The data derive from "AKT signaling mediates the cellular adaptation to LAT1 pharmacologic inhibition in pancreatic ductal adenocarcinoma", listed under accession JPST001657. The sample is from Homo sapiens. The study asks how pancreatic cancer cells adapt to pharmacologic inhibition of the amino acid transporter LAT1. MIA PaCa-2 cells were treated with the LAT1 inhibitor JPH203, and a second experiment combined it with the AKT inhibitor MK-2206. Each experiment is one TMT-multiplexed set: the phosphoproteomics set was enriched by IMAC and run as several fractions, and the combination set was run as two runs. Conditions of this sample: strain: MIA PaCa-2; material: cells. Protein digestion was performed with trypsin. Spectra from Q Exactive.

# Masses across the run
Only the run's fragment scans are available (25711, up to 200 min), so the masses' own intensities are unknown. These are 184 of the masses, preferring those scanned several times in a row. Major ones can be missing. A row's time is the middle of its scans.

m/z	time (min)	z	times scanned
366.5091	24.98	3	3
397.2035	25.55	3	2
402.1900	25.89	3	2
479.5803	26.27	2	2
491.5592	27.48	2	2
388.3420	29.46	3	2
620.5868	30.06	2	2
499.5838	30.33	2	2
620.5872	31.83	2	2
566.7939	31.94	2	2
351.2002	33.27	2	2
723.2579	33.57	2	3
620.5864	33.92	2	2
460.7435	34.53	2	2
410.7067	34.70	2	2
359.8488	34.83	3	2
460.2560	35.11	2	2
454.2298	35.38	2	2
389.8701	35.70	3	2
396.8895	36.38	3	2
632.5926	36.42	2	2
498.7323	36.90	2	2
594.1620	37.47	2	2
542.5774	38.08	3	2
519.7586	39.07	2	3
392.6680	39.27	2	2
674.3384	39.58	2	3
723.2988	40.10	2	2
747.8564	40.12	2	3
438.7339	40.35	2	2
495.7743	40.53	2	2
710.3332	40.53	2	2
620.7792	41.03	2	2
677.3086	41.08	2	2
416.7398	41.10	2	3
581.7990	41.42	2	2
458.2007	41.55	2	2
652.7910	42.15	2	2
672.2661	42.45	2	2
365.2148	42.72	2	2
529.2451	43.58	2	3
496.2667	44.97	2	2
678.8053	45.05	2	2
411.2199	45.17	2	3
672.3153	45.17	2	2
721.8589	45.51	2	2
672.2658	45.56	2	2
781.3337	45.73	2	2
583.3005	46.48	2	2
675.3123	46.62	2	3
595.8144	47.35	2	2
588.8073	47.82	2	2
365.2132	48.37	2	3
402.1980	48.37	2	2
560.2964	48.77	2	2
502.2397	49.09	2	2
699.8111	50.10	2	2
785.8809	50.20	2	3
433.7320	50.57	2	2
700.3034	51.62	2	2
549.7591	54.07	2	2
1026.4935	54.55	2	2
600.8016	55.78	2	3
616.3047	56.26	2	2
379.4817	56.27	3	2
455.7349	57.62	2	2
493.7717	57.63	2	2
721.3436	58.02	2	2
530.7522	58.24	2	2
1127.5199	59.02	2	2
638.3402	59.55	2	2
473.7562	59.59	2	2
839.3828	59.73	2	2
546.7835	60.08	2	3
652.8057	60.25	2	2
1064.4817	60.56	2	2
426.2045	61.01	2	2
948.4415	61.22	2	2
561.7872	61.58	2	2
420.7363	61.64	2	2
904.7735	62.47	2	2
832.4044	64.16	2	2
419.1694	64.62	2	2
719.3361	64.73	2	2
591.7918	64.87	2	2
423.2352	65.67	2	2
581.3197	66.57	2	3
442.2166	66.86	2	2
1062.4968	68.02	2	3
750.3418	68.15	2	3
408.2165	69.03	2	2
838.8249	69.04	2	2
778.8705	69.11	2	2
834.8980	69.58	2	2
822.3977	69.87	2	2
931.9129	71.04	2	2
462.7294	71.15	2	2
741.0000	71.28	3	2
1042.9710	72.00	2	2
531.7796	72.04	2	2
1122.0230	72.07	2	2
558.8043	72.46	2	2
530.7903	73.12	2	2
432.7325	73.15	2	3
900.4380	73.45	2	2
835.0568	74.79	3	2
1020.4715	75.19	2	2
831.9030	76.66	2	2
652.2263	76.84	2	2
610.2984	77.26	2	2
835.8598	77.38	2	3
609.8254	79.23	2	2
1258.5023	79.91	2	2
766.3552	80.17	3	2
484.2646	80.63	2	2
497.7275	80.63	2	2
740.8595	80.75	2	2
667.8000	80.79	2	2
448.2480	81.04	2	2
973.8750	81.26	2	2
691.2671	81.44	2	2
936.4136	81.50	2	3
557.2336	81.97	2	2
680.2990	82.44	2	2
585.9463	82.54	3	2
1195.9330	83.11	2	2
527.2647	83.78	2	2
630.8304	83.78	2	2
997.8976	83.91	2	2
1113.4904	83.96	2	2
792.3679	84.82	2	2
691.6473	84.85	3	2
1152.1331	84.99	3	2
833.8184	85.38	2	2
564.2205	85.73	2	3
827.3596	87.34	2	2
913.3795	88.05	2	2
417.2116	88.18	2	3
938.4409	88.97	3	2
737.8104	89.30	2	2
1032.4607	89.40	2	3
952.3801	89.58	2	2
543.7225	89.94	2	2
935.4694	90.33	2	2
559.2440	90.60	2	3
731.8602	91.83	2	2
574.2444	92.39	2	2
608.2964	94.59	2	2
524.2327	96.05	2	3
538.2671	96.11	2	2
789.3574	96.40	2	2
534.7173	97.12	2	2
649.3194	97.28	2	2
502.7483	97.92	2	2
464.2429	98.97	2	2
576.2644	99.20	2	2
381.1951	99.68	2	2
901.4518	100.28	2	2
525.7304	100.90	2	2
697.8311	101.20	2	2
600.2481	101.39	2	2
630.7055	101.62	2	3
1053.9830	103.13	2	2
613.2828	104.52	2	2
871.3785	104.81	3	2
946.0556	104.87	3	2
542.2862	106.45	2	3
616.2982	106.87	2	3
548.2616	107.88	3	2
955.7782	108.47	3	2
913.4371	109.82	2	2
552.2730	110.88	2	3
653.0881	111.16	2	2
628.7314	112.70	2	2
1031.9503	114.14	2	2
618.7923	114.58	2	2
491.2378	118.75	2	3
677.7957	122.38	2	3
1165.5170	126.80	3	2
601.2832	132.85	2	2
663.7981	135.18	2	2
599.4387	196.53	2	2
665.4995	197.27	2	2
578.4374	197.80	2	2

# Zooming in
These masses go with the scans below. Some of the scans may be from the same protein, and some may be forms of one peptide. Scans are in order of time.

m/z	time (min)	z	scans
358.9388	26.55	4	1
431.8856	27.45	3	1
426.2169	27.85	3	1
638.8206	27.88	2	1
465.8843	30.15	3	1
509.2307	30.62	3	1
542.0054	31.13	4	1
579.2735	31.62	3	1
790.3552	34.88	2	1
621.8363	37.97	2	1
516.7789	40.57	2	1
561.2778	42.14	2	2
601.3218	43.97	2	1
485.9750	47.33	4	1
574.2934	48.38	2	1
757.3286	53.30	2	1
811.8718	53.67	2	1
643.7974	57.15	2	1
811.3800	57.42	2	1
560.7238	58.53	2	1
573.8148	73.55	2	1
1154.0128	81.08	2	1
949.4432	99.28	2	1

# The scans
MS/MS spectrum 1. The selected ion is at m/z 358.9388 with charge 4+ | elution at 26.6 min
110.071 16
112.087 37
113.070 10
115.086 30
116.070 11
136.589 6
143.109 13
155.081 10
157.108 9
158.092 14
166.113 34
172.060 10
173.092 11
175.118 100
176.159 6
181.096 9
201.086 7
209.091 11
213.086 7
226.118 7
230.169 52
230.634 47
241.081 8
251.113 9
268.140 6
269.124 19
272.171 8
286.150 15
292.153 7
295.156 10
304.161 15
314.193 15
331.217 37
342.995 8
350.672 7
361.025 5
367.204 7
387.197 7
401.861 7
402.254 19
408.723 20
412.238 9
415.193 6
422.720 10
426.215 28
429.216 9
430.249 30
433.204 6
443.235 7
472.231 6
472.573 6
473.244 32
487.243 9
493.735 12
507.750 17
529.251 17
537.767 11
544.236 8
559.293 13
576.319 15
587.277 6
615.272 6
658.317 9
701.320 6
Likeliest peptide: (tmt)-EAEREEERR
Reliability: 0.90
Peak labels:
  175.118 y1
  331.217 y2
  166.113 y2++
  230.634 y3++
  295.156 y4++
  292.153 y6+++
  537.767 y8++
  430.249 b2
  559.293 b3
  422.720 b5++
  487.243 b6++
  157.108 y1-H2O
  158.092 y1-NH3
  314.193 y2-NH3
  443.235 y3-NH3
  286.150 y4-H2O++
  701.320 y5-NH3
  350.672 y5-H2O++
  429.216 y6-NH3++
  493.735 y7-NH3++
  529.251 y8-NH3++
  412.238 b2-H2O
  402.254 a2
  173.092 internal AE-CO
  201.086 internal AE
  415.193 internal ERE
  544.236 internal EREE
  112.087 imm(R-NH3)
  230.169 cleaved tag

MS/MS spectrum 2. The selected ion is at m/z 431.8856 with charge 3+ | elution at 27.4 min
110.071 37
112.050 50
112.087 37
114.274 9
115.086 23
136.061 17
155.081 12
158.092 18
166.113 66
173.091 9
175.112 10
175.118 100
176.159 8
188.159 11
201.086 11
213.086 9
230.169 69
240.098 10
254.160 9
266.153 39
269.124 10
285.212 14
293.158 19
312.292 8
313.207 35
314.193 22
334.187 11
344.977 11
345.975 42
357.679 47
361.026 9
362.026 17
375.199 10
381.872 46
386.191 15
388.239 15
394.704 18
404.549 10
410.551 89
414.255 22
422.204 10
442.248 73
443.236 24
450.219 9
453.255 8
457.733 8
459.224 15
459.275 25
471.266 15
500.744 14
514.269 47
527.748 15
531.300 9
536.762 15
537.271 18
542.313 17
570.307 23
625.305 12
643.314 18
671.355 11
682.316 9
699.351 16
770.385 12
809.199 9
Likeliest peptide: (tmt)-M(ox)EQEAERR
Reliability: 0.75
Alternative assignments: other (0.25)
Peak labels:
  175.118 y1
  166.113 y2++
  531.300 y4
  266.153 y4++
  394.704 y6++
  459.224 y7++
  158.092 y1-NH3
  313.207 y2-H2O
  314.193 y2-NH3
  442.248 y3-H2O
  443.236 y3-NH3
  514.269 y4-NH3
  643.314 y5-NH3
  770.385 y6-H2O
  386.191 y6-NH3++
  450.219 y7-H2O++
  570.307 b3-CH4SO
  699.351 b4-CH4SO
  410.551 prec-CH4SO+++
  112.087 imm(R-NH3)
  230.169 cleaved tag

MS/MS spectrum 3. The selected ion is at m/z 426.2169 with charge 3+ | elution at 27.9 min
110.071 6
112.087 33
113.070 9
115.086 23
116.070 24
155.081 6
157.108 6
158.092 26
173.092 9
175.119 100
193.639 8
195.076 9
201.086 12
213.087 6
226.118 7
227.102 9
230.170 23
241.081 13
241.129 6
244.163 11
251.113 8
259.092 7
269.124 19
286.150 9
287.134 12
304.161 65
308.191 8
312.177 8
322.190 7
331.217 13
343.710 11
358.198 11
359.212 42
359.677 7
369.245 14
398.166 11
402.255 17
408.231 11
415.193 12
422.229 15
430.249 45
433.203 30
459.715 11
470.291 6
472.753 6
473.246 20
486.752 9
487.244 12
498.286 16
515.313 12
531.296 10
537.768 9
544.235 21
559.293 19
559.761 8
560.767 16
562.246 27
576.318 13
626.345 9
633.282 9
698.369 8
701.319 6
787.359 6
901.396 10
Against scan 1, the neutral mass is about 156.10 Da lighter. Recurring here: scan 1's b2, b3, b6++ and y1. Shifted by that mass, divided by the ion's charge: that scan's y8++ to 459.715 (y7++ here).
Likeliest peptide: (tmt)-EAEREEER
Reliability: 0.99
Peak labels:
  175.119 y1
  304.161 y2
  433.203 y3
  562.246 y4
  359.677 y5++
  459.715 y7++
  359.212 b1
  430.249 b2
  559.293 b3
  358.198 b4++
  487.244 b6++
  157.108 y1-H2O
  158.092 y1-NH3
  286.150 y2-H2O
  287.134 y2-NH3
  415.193 y3-H2O
  544.235 y4-H2O
  701.319 y5-NH3
  901.396 y7-NH3
  698.369 b4-NH3
  331.217 a1
  402.255 a2
  531.296 a3
  173.092 internal AE-CO
  201.086 internal AE
  241.081 internal EE-H2O
  259.092 internal EE
  112.087 imm(R-NH3)
  230.170 cleaved tag

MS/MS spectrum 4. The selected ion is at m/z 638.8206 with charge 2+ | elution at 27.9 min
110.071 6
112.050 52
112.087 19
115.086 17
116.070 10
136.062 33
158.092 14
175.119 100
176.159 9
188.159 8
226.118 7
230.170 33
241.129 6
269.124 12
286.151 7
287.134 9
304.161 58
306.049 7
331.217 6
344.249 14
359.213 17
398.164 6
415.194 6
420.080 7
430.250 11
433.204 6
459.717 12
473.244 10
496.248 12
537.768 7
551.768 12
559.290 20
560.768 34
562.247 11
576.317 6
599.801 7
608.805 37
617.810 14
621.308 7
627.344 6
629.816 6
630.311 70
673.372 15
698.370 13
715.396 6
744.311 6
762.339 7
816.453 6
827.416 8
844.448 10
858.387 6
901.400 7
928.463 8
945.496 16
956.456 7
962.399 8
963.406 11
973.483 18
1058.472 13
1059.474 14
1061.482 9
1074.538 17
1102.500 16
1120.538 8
The same neutral mass as scan 3, in a different charge state and at about the same time. Recurring here: scan 3's b1, b2, b3, y1, y2, y3, y4 and y7++.
Likeliest peptide: (tmt)-EAEREEER
Reliability: 0.99
Peak labels:
  175.119 y1
  304.161 y2
  433.204 y3
  562.247 y4
  459.717 y7++
  359.213 b1
  430.250 b2
  559.290 b3
  715.396 b4
  973.483 b6
  551.768 b7++
  158.092 y1-NH3
  286.151 y2-H2O
  287.134 y2-NH3
  415.194 y3-H2O
  901.400 y7-NH3
  698.370 b4-NH3
  827.416 b5-NH3
  956.456 b6-NH3
  331.217 a1
  629.816 prec-H2O++
  630.311 prec-NH3++
  112.087 imm(R-NH3)
  230.170 cleaved tag

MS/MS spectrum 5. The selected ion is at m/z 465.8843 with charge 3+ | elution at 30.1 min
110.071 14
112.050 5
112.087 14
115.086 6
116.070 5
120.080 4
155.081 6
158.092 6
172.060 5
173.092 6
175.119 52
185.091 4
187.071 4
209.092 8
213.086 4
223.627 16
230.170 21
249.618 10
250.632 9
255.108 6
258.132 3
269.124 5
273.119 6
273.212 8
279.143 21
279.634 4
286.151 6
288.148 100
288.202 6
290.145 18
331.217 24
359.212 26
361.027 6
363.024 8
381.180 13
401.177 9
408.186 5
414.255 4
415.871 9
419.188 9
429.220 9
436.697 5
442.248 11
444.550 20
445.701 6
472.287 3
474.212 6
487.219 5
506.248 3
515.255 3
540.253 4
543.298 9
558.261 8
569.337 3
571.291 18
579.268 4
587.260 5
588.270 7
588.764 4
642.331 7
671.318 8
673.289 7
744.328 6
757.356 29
Likeliest peptide: (tmt)-EM(ox)EADERDR
Reliability: 0.99
Peak labels:
  175.119 y1
  290.145 y2
  223.627 y3++
  288.148 y4++
  381.180 y6++
  445.701 y7++
  359.212 b1
  506.248 b2
  158.092 y1-NH3
  273.119 y2-NH3
  429.220 y3-NH3
  558.261 y4-NH3
  279.143 y4-H2O++
  279.634 y4-NH3++
  673.289 y5-NH3
  744.328 y6-NH3
  436.697 y7-H2O++
  442.248 b2-CH4SO
  571.291 b3-CH4SO
  642.331 b4-CH4SO
  757.356 b5-CH4SO
  331.217 a1
  444.550 prec-CH4SO+++
  187.071 internal AD
  286.151 internal ER
  401.177 internal DER
  112.087 imm(R-NH3)
  230.170 cleaved tag

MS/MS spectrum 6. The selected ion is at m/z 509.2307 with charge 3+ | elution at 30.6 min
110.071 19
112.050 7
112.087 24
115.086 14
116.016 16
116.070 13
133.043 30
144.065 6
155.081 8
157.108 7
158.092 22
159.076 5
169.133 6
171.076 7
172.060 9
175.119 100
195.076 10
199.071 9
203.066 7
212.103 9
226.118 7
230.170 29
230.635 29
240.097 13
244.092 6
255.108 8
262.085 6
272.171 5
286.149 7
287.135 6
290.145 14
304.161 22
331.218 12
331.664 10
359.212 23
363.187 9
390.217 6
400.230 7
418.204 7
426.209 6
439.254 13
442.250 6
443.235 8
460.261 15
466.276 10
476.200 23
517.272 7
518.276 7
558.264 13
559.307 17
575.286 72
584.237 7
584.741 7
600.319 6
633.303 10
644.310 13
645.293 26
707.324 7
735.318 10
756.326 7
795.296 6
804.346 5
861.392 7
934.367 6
Likeliest peptide: (tmt)-ETN(deam)C(cam)ESDRER
Reliability: 0.98
Peak labels:
  175.119 y1
  304.161 y2
  230.635 y3++
  331.664 y5++
  476.200 y7++
  584.237 y9++
  359.212 b1
  460.261 b2
  575.286 b3
  735.318 b4
  157.108 y1-H2O
  158.092 y1-NH3
  286.149 y2-H2O
  287.135 y2-NH3
  443.235 y3-NH3
  644.310 y5-H2O
  645.293 y5-NH3
  442.250 b2-H2O
  558.264 b3-NH3
  934.367 b6-NH3
  331.218 a1
  707.324 a4
  203.066 internal SD
  112.087 imm(R-NH3)
  133.043 imm(C(cam))
  230.170 cleaved tag
  584.741 y9++ M+1

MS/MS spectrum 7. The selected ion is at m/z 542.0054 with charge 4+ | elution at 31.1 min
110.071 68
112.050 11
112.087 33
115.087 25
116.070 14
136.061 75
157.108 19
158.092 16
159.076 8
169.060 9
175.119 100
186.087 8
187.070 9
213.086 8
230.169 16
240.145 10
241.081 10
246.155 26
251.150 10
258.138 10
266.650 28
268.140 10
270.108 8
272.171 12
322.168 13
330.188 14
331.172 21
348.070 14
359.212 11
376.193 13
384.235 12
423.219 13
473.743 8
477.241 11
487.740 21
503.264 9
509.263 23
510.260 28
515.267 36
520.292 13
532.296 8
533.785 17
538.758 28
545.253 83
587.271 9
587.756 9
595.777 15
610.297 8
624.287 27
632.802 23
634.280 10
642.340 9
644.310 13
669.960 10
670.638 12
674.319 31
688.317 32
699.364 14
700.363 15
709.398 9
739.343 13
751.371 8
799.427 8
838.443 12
Likeliest peptide: (tmt)-EGSRGEEDTGQEEGGSRR
Reliability: 0.99
Peak labels:
  175.119 y1
  532.296 y5
  266.650 y5++
  331.172 y6++
  538.758 y10++
  359.212 b1
  503.264 b3
  330.188 b4++
  423.219 b6++
  487.740 b7++
  545.253 b8++
  595.777 b9++
  624.287 b10++
  688.317 b11++
  157.108 y1-H2O
  158.092 y1-NH3
  515.267 y5-NH3
  258.138 y5-NH3++
  644.310 y6-NH3
  322.168 y6-H2O++
  587.756 y11-NH3++
  642.340 b4-NH3
  699.364 b5-NH3
  159.076 internal TG
  169.060 internal GE-H2O
  186.087 internal GQ
  187.070 internal GE
  112.087 imm(R-NH3)
  230.169 cleaved tag

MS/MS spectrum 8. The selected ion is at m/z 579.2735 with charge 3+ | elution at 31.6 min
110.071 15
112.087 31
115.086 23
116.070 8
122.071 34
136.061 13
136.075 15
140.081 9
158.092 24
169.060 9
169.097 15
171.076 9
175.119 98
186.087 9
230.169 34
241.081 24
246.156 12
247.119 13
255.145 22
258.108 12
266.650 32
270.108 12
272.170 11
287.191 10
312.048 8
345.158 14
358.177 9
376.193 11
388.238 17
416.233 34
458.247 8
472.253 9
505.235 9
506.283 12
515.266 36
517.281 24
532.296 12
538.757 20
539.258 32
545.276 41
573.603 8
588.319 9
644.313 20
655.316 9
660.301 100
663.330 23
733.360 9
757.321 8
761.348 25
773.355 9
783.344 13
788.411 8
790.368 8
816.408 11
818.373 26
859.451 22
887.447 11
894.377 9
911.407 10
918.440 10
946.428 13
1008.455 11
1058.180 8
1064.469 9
Compared with scan 7, this peptide measures about 429.19 Da lighter. Recurring here: scan 7's y1, y5, y5++ and y10++.
Likeliest peptide: (tmt)-GEEDTGQEEGGSRR
Reliability: 0.99
Peak labels:
  175.119 y1
  532.296 y5
  266.650 y5++
  918.440 y8
  538.757 y10++
  287.191 b1
  416.233 b2
  545.276 b3
  660.301 b4
  761.348 b5
  818.373 b6
  946.428 b7
  158.092 y1-NH3
  458.247 y4-NH3
  515.266 y5-NH3
  644.313 y6-NH3
  773.355 y7-NH3
  388.238 a2
  517.281 a3
  186.087 internal GQ
  258.108 internal QE
  112.087 imm(R-NH3)
  230.169 cleaved tag

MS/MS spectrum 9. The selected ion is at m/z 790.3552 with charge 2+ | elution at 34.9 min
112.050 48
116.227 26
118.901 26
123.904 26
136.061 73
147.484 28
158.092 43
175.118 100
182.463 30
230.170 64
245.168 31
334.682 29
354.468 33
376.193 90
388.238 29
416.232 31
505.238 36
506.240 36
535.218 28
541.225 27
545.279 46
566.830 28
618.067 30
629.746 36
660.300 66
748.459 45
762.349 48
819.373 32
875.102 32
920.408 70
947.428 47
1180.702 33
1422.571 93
Compared with scan 8, the neutral mass is about 156.10 Da lighter. Recurring here: that scan's b2, b3, b4 and y1. Shifted by that mass: scan 8's y5 to 376.193 (y4 here), y8 to 762.349 (y7 here).
Likeliest peptide: (tmt)-GEEDTGQEEGGSR
Reliability: 0.99
Peak labels:
  175.118 y1
  376.193 y4
  505.238 y5
  762.349 y7
  819.373 y8
  920.408 y9
  416.232 b2
  545.279 b3
  660.300 b4
  158.092 y1-NH3
  388.238 a2
  230.170 cleaved tag

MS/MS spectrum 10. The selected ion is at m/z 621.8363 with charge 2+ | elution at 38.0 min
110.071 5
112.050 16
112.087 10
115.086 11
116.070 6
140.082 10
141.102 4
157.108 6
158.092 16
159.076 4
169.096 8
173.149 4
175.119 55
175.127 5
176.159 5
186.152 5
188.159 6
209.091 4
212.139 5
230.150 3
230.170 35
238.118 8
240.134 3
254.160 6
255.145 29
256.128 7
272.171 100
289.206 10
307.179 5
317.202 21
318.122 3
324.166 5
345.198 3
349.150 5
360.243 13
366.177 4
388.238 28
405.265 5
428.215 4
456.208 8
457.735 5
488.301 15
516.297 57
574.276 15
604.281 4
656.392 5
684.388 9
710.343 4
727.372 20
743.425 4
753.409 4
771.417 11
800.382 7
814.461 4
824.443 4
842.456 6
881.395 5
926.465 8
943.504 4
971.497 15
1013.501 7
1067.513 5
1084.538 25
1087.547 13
Likeliest peptide: (tmt)-SAQPASAEPR
Reliability: 0.99
Peak labels:
  175.119 y1
  272.171 y2
  727.372 y7
  428.215 y8++
  926.465 y9
  317.202 b1
  388.238 b2
  516.297 b3
  684.388 b5
  771.417 b6
  842.456 b7
  971.497 b8
  157.108 y1-H2O
  158.092 y1-NH3
  254.160 y2-H2O
  255.145 y2-NH3
  710.343 y7-NH3
  753.409 b6-H2O
  824.443 b7-H2O
  289.206 a1
  360.243 a2
  488.301 a3
  656.392 a5
  743.425 a6
  814.461 a7
  943.504 a8
  141.102 internal PA-CO
  159.076 internal AS
  169.096 internal PA
  238.118 internal PAS-H2O
  256.128 internal PAS
  456.208 internal PASAE
  112.087 imm(R-NH3)
  230.170 cleaved tag

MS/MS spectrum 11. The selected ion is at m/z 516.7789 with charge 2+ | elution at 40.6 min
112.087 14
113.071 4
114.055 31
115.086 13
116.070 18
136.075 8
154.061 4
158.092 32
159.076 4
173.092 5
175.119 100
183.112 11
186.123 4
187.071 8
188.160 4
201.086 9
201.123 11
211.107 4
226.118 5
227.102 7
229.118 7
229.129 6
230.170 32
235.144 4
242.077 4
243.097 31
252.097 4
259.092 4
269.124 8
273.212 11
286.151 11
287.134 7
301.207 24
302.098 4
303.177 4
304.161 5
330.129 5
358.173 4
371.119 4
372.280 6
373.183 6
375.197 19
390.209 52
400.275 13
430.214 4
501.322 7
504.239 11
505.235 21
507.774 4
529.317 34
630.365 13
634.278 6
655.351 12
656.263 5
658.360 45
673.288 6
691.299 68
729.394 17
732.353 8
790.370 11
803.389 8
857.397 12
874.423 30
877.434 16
Likeliest peptide: (tmt)-AVEEAER
Reliability: 0.90
Peak labels:
  175.119 y1
  304.161 y2
  375.197 y3
  504.239 y4
  732.353 y6
  301.207 b1
  400.275 b2
  529.317 b3
  658.360 b4
  729.394 b5
  158.092 y1-NH3
  286.151 y2-H2O
  287.134 y2-NH3
  358.173 y3-NH3
  273.212 a1
  372.280 a2
  501.322 a3
  630.365 a4
  507.774 prec-H2O++
  330.129 internal EEA
  112.087 imm(R-NH3)
  230.170 cleaved tag

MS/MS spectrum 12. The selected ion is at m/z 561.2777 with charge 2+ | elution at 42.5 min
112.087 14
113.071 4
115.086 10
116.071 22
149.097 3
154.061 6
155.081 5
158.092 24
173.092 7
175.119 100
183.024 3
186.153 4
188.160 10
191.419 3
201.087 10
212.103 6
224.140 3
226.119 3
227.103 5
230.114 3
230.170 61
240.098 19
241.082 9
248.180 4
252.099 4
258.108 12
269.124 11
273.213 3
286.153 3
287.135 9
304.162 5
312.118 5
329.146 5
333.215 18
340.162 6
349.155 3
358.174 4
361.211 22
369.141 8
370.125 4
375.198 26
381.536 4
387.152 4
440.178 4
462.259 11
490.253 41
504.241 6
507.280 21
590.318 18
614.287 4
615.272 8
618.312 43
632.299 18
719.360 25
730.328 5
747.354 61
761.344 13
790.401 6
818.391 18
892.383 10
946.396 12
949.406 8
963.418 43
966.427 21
Likeliest peptide: (tmt)-MEQEAER
Reliability: 0.99
Peak labels:
  175.119 y1
  304.162 y2
  375.198 y3
  504.241 y4
  632.299 y5
  761.344 y6
  361.211 b1
  490.253 b2
  618.312 b3
  747.354 b4
  818.391 b5
  158.092 y1-NH3
  286.153 y2-H2O
  287.135 y2-NH3
  358.174 y3-NH3
  614.287 y5-H2O
  615.272 y5-NH3
  730.328 b4-NH3
  333.215 a1
  462.259 a2
  590.318 a3
  719.360 a4
  790.401 a5
  173.092 internal EA-CO
  201.087 internal EA
  230.114 internal EQ-CO
  240.098 internal EQ-H2O
  258.108 internal EQ
  329.146 internal QEA
  369.141 internal EQE-H2O
  387.152 internal EQE
  112.087 imm(R-NH3)
  230.170 cleaved tag

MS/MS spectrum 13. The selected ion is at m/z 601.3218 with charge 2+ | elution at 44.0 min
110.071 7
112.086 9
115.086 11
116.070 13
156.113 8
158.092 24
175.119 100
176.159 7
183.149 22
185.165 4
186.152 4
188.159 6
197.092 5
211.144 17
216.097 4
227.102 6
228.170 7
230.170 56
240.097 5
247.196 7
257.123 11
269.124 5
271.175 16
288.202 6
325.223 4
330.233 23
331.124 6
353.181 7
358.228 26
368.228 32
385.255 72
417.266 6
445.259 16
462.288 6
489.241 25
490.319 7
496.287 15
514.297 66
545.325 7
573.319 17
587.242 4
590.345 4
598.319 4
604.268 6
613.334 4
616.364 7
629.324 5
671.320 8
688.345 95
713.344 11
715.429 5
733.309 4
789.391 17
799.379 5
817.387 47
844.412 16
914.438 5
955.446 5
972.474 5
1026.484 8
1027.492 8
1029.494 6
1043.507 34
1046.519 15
Likeliest peptide: (tmt)-QSQDEPLR
Reliability: 0.99
Peak labels:
  175.119 y1
  288.202 y2
  385.255 y3
  514.297 y4
  629.324 y5
  844.412 y7
  358.228 b1
  445.259 b2
  573.319 b3
  688.345 b4
  817.387 b5
  914.438 b6
  158.092 y1-NH3
  271.175 y2-NH3
  368.228 y3-NH3
  496.287 y4-H2O
  671.320 b4-NH3
  799.379 b5-H2O
  330.233 a1
  417.266 a2
  545.325 a3
  789.391 a5
  183.149 internal PL-CO
  211.144 internal PL
  216.097 internal SQ
  227.102 internal EP
  331.124 internal SQD
  112.086 imm(R-NH3)
  230.170 cleaved tag

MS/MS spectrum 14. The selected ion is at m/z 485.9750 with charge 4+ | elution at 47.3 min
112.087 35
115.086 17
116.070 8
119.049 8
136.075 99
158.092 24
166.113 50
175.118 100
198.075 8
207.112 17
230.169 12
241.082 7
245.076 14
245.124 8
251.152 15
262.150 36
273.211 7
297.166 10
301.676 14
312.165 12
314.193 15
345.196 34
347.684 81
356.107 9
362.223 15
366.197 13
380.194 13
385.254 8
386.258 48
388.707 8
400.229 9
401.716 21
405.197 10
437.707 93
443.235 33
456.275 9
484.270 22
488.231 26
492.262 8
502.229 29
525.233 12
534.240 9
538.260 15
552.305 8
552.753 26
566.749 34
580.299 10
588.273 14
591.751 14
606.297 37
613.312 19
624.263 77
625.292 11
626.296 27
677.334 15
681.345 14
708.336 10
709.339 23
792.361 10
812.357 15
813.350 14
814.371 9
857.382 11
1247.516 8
Likeliest peptide: (tmt)-DREEDEEDAYERR
Reliability: 0.99
Peak labels:
  175.118 y1
  166.113 y2++
  312.165 y4++
  347.684 y5++
  405.197 y6++
  534.240 y8++
  591.751 y9++
  345.196 b1
  251.152 b2++
  380.194 b4++
  437.707 b5++
  502.229 b6++
  566.749 b7++
  1247.516 b8
  624.263 b8++
  158.092 y1-NH3
  314.193 y2-NH3
  443.235 y3-NH3
  606.297 y4-NH3
  677.334 y5-NH3
  792.361 y6-NH3
  525.233 y8-H2O++
  484.270 b2-NH3
  613.312 b3-NH3
  857.382 b5-NH3
  245.076 internal ED
  112.087 imm(R-NH3)
  136.075 imm(Y)
  230.169 cleaved tag

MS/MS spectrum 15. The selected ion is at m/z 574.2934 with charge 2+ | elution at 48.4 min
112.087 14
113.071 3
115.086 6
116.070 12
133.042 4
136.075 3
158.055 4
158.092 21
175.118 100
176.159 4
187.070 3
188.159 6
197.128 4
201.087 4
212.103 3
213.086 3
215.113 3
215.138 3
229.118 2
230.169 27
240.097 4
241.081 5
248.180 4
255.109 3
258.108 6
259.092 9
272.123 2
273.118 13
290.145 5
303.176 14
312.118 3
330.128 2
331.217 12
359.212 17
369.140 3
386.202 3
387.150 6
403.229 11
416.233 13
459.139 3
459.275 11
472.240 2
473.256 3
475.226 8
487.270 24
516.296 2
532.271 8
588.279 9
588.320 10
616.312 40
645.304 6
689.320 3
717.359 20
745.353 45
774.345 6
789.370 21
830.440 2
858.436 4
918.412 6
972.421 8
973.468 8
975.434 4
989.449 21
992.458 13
Likeliest peptide: (tmt)-EGAEEIDR
Reliability: 0.99
Peak labels:
  175.118 y1
  290.145 y2
  403.229 y3
  532.271 y4
  789.370 y7
  359.212 b1
  416.233 b2
  487.270 b3
  616.312 b4
  745.353 b5
  858.436 b6
  973.468 b7
  158.092 y1-NH3
  273.118 y2-NH3
  386.202 y3-NH3
  331.217 a1
  459.275 a3
  588.320 a4
  717.359 a5
  830.440 a6
  201.087 internal AE
  229.118 internal ID
  240.097 internal GAE-H2O
  241.081 internal EE-H2O
  258.108 internal GAE
  259.092 internal EE
  312.118 internal AEE-H2O
  330.128 internal AEE
  387.150 internal GAEE
  112.087 imm(R-NH3)
  230.169 cleaved tag
Another precursor seems to contribute: (tmt)-EGGDGEEQDVGDAGR (3+, m/z 573.93): y3 303.176, b3 473.256, y5 475.226, b4 588.279, b5 645.304, y7 689.320, b6 774.345

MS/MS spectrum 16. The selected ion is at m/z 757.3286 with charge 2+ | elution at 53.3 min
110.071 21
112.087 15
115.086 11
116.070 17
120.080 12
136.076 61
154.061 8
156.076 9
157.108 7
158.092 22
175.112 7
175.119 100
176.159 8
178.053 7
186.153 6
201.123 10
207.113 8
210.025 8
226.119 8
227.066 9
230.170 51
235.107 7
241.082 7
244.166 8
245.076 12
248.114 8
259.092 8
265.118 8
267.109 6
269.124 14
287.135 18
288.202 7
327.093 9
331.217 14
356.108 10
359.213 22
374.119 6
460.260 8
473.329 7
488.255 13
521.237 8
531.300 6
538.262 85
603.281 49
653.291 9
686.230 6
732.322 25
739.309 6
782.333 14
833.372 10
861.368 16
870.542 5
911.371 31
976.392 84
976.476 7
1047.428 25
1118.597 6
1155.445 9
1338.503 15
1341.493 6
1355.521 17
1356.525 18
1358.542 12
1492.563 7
Likeliest peptide: (tmt)-EEDEEDAYER
Reliability: 0.99
Peak labels:
  175.119 y1
  538.262 y4
  653.291 y5
  782.333 y6
  911.371 y7
  1155.445 y9
  359.213 b1
  488.255 b2
  603.281 b3
  732.322 b4
  861.368 b5
  976.392 b6
  1047.428 b7
  157.108 y1-H2O
  158.092 y1-NH3
  287.135 y2-NH3
  521.237 y4-NH3
  331.217 a1
  460.260 a2
  833.372 a5
  207.113 internal AY-CO
  227.066 internal ED-H2O
  235.107 internal AY
  241.082 internal EE-H2O
  245.076 internal ED
  259.092 internal EE
  356.108 internal EDE-H2O
  374.119 internal EDE
  112.087 imm(R-NH3)
  136.076 imm(Y)
  230.170 cleaved tag

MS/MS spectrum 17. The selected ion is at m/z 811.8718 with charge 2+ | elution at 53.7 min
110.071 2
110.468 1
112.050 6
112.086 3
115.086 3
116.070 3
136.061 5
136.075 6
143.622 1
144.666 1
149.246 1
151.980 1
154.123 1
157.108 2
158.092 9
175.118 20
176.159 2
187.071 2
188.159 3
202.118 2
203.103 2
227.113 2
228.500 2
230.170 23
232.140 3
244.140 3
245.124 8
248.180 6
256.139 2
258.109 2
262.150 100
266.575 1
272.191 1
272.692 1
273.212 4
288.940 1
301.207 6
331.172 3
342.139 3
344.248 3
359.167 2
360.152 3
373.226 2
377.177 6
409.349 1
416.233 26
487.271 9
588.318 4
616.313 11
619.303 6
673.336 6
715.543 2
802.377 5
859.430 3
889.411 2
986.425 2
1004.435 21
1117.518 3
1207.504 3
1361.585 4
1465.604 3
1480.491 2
Likeliest peptide: (tmt)-ADAEGESDLEN(deam)SR
Reliability: 0.99
Peak labels:
  175.118 y1
  262.150 y2
  377.177 y3
  619.303 y5
  1207.504 y11
  301.207 b1
  416.233 b2
  487.271 b3
  616.313 b4
  673.336 b5
  802.377 b6
  889.411 b7
  1004.435 b8
  1117.518 b9
  1361.585 b11
  157.108 y1-H2O
  158.092 y1-NH3
  244.140 y2-H2O
  245.124 y2-NH3
  359.167 y3-H2O
  360.152 y3-NH3
  986.425 b8-H2O
  273.212 a1
  588.318 a4
  187.071 internal DA
  258.109 internal AEG
  112.086 imm(R-NH3)
  230.170 cleaved tag

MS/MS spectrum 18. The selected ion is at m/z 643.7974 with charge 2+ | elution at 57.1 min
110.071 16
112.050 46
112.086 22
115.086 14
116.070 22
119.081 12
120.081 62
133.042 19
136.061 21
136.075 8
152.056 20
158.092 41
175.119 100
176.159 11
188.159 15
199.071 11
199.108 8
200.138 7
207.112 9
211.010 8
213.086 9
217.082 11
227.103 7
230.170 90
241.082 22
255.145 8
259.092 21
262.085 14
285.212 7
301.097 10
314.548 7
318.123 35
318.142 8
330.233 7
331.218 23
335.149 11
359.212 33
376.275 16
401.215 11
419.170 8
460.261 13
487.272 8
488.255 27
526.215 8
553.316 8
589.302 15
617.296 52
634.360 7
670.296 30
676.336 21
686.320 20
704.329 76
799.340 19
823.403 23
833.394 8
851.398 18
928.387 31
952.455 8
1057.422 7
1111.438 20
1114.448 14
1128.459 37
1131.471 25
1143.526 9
Likeliest peptide: (tmt)-EEESFTC(cam)R
Reliability: 0.99
Peak labels:
  175.119 y1
  335.149 y2
  670.296 y5
  799.340 y6
  928.387 y7
  359.212 b1
  488.255 b2
  617.296 b3
  704.329 b4
  851.398 b5
  158.092 y1-NH3
  318.123 y2-NH3
  419.170 y3-NH3
  686.320 b4-H2O
  833.394 b5-H2O
  331.218 a1
  460.261 a2
  589.302 a3
  676.336 a4
  823.403 a5
  199.071 internal ES-H2O
  217.082 internal ES
  241.082 internal EE-H2O
  259.092 internal EE
  262.085 internal TC(cam)
  112.086 imm(R-NH3)
  120.081 imm(F)
  133.042 imm(C(cam))
  230.170 cleaved tag

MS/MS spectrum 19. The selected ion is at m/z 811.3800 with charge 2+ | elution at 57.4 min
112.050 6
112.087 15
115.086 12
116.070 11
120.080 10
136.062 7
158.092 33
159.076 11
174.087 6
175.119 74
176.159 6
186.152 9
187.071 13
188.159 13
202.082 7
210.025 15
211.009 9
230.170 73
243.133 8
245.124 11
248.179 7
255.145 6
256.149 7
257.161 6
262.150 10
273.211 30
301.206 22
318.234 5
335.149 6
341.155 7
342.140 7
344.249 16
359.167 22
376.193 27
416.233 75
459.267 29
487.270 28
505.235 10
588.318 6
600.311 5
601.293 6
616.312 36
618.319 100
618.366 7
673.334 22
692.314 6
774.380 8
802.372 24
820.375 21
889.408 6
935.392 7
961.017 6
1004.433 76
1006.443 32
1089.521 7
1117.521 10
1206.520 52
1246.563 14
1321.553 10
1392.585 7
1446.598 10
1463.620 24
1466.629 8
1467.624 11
Compared with scan 17, this peptide measures about 0.98 Da lighter. The peaks in common include that scan's b4, b5, b6, b7, b8, b9, y1 and y2. Moved by the same mass: that scan's y3 to 376.193, y5 to 618.319, y11 to 1206.520.
Likeliest peptide: (tmt)-ADAEGESDLENSR
Reliability: 0.99
Peak labels:
  175.119 y1
  262.150 y2
  376.193 y3
  505.235 y4
  618.319 y5
  820.375 y7
  1006.443 y9
  1206.520 y11
  1321.553 y12
  301.206 b1
  416.233 b2
  487.270 b3
  616.312 b4
  673.334 b5
  802.372 b6
  889.408 b7
  1004.433 b8
  1117.521 b9
  1246.563 b10
  158.092 y1-NH3
  245.124 y2-NH3
  359.167 y3-NH3
  600.311 y5-H2O
  601.293 y5-NH3
  273.211 a1
  588.318 a4
  774.380 a6
  1089.521 a9
  159.076 internal DA-CO
  174.087 internal NS-CO
  187.071 internal DA
  202.082 internal NS
  243.133 internal LE
  112.087 imm(R-NH3)
  230.170 cleaved tag

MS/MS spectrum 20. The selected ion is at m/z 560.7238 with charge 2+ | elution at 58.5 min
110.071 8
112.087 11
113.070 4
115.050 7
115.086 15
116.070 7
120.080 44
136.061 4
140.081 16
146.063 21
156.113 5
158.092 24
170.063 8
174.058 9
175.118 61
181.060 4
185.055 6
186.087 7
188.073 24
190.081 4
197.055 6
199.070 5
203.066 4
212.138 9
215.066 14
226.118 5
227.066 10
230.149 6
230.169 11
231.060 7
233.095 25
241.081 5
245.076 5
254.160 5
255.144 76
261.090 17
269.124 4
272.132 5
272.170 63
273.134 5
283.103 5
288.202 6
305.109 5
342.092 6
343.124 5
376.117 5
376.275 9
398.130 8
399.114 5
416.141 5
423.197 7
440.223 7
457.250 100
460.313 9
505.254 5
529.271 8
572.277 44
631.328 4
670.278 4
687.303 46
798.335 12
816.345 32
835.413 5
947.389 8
Likeliest peptide: (ac)-MMEDDGQPR
Reliability: 0.99
Peak labels:
  175.118 y1
  272.170 y2
  457.250 y4
  572.277 y5
  687.303 y6
  816.345 y7
  947.389 y8
  174.058 b1
  158.092 y1-NH3
  254.160 y2-H2O
  255.144 y2-NH3
  440.223 y4-NH3
  670.278 y6-NH3
  798.335 y7-H2O
  146.063 a1
  186.087 internal GQ
  203.066 internal DD-CO
  226.118 internal QP
  227.066 internal ED-H2O
  231.060 internal DD
  233.095 internal ME-CO
  245.076 internal ED
  261.090 internal ME
  376.117 internal MED
  416.141 internal DDGQ
  112.087 imm(R-NH3)

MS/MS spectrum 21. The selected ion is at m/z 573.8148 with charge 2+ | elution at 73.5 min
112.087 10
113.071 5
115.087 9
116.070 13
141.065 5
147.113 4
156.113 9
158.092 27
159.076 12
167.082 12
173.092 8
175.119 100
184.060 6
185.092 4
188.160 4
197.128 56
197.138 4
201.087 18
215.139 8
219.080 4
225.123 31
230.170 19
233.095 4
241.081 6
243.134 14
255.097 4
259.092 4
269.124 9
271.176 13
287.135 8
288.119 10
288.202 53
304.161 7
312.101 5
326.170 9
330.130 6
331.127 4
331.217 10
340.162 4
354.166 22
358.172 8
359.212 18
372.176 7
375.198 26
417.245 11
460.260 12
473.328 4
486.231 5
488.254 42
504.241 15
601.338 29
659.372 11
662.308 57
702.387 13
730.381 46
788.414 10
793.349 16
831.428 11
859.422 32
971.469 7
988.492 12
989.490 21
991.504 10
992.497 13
Likeliest peptide: (tmt)-EELEEIR
Reliability: 0.95
Peak labels:
  175.119 y1
  288.202 y2
  417.245 y3
  659.372 y5
  788.414 y6
  359.212 b1
  488.254 b2
  601.338 b3
  730.381 b4
  859.422 b5
  158.092 y1-NH3
  271.176 y2-NH3
  331.217 a1
  460.260 a2
  702.387 a4
  831.428 a5
  215.139 internal EL-CO
  225.123 internal EL-H2O
  241.081 internal EE-H2O
  243.134 internal EL
  259.092 internal EE
  354.166 internal ELE-H2O
  372.176 internal ELE
  112.087 imm(R-NH3)
  230.170 cleaved tag

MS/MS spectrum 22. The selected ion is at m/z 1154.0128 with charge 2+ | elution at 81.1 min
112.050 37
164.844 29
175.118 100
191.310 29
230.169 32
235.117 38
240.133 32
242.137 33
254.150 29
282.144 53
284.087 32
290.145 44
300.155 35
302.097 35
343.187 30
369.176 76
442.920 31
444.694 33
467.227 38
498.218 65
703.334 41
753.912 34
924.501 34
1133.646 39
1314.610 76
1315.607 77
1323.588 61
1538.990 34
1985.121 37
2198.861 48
Likeliest peptide: no reliable match

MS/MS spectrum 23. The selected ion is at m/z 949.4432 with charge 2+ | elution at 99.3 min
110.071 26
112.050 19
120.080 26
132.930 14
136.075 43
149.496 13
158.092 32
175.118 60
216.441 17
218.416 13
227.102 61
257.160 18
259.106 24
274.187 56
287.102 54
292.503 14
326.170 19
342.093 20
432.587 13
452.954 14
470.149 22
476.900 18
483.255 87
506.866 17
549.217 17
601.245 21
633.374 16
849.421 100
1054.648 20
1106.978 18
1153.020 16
Likeliest peptide: unassigned

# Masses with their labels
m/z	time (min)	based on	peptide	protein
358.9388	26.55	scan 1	(tmt)-EAEREEERR	RBM25
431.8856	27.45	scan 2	(tmt)-M(ox)EQEAERR (uncertain)	RBM25, if the peptide is right
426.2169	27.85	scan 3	(tmt)-EAEREEER	RBM25
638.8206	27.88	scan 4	(tmt)-EAEREEER	RBM25
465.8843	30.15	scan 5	(tmt)-EM(ox)EADERDR	RBM25
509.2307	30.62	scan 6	(tmt)-ETN(deam)C(cam)ESDRER	HUWE1
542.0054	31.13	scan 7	(tmt)-EGSRGEEDTGQEEGGSRR	HUWE1
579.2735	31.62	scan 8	(tmt)-GEEDTGQEEGGSRR	HUWE1
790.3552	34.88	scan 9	(tmt)-GEEDTGQEEGGSR	HUWE1
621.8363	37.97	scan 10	(tmt)-SAQPASAEPR	TLN1
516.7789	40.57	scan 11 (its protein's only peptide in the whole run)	(tmt)-AVEEAER	USP8 (rests on one peptide)
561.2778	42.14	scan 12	(tmt)-MEQEAER	RBM25
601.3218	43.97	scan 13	(tmt)-QSQDEPLR	TARDBP
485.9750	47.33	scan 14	(tmt)-DREEDEEDAYERR	RBM25
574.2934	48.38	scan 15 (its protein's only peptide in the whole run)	(tmt)-EGAEEIDR	PRPF38B (rests on one peptide)
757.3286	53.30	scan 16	(tmt)-EEDEEDAYER	RBM25
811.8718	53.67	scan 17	(tmt)-ADAEGESDLEN(deam)SR	TLN1
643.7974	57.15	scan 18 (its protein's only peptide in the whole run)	(tmt)-EEESFTC(cam)R	ENGASE (rests on one peptide)
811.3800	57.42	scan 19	(tmt)-ADAEGESDLENSR	TLN1
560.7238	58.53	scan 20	(ac)-MMEDDGQPR	TIAL1
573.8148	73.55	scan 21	(tmt)-EELEEIR	RBM25 (or a close relative)
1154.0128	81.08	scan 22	unlabelled	-
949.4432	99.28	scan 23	unlabelled	-

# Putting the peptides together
- Scans 1, 3, 4, 5, 12, 14, 16 and 21: 7 peptides of RNA-binding protein 25 (RBM25, P49756). These scans cover residues 432-444, 478-486, 528-536, 541-547 and 565-571 of its 843 residues. 1 of the peptides could also come from a close relative. Scan 2 may belong here too.
- Scans 6, 7, 8 and 9: 4 peptides of E3 ubiquitin-protein ligase HUWE1 (HUWE1, Q7Z6Z7). These scans cover residues 1296-1313 and 3358-3367 of its 4374 residues.
- Scans 10, 17 and 19: 2 peptides of Talin-1 (TLN1, Q9Y490). These scans cover residues 625-634 and 842-854 of its 2541 residues.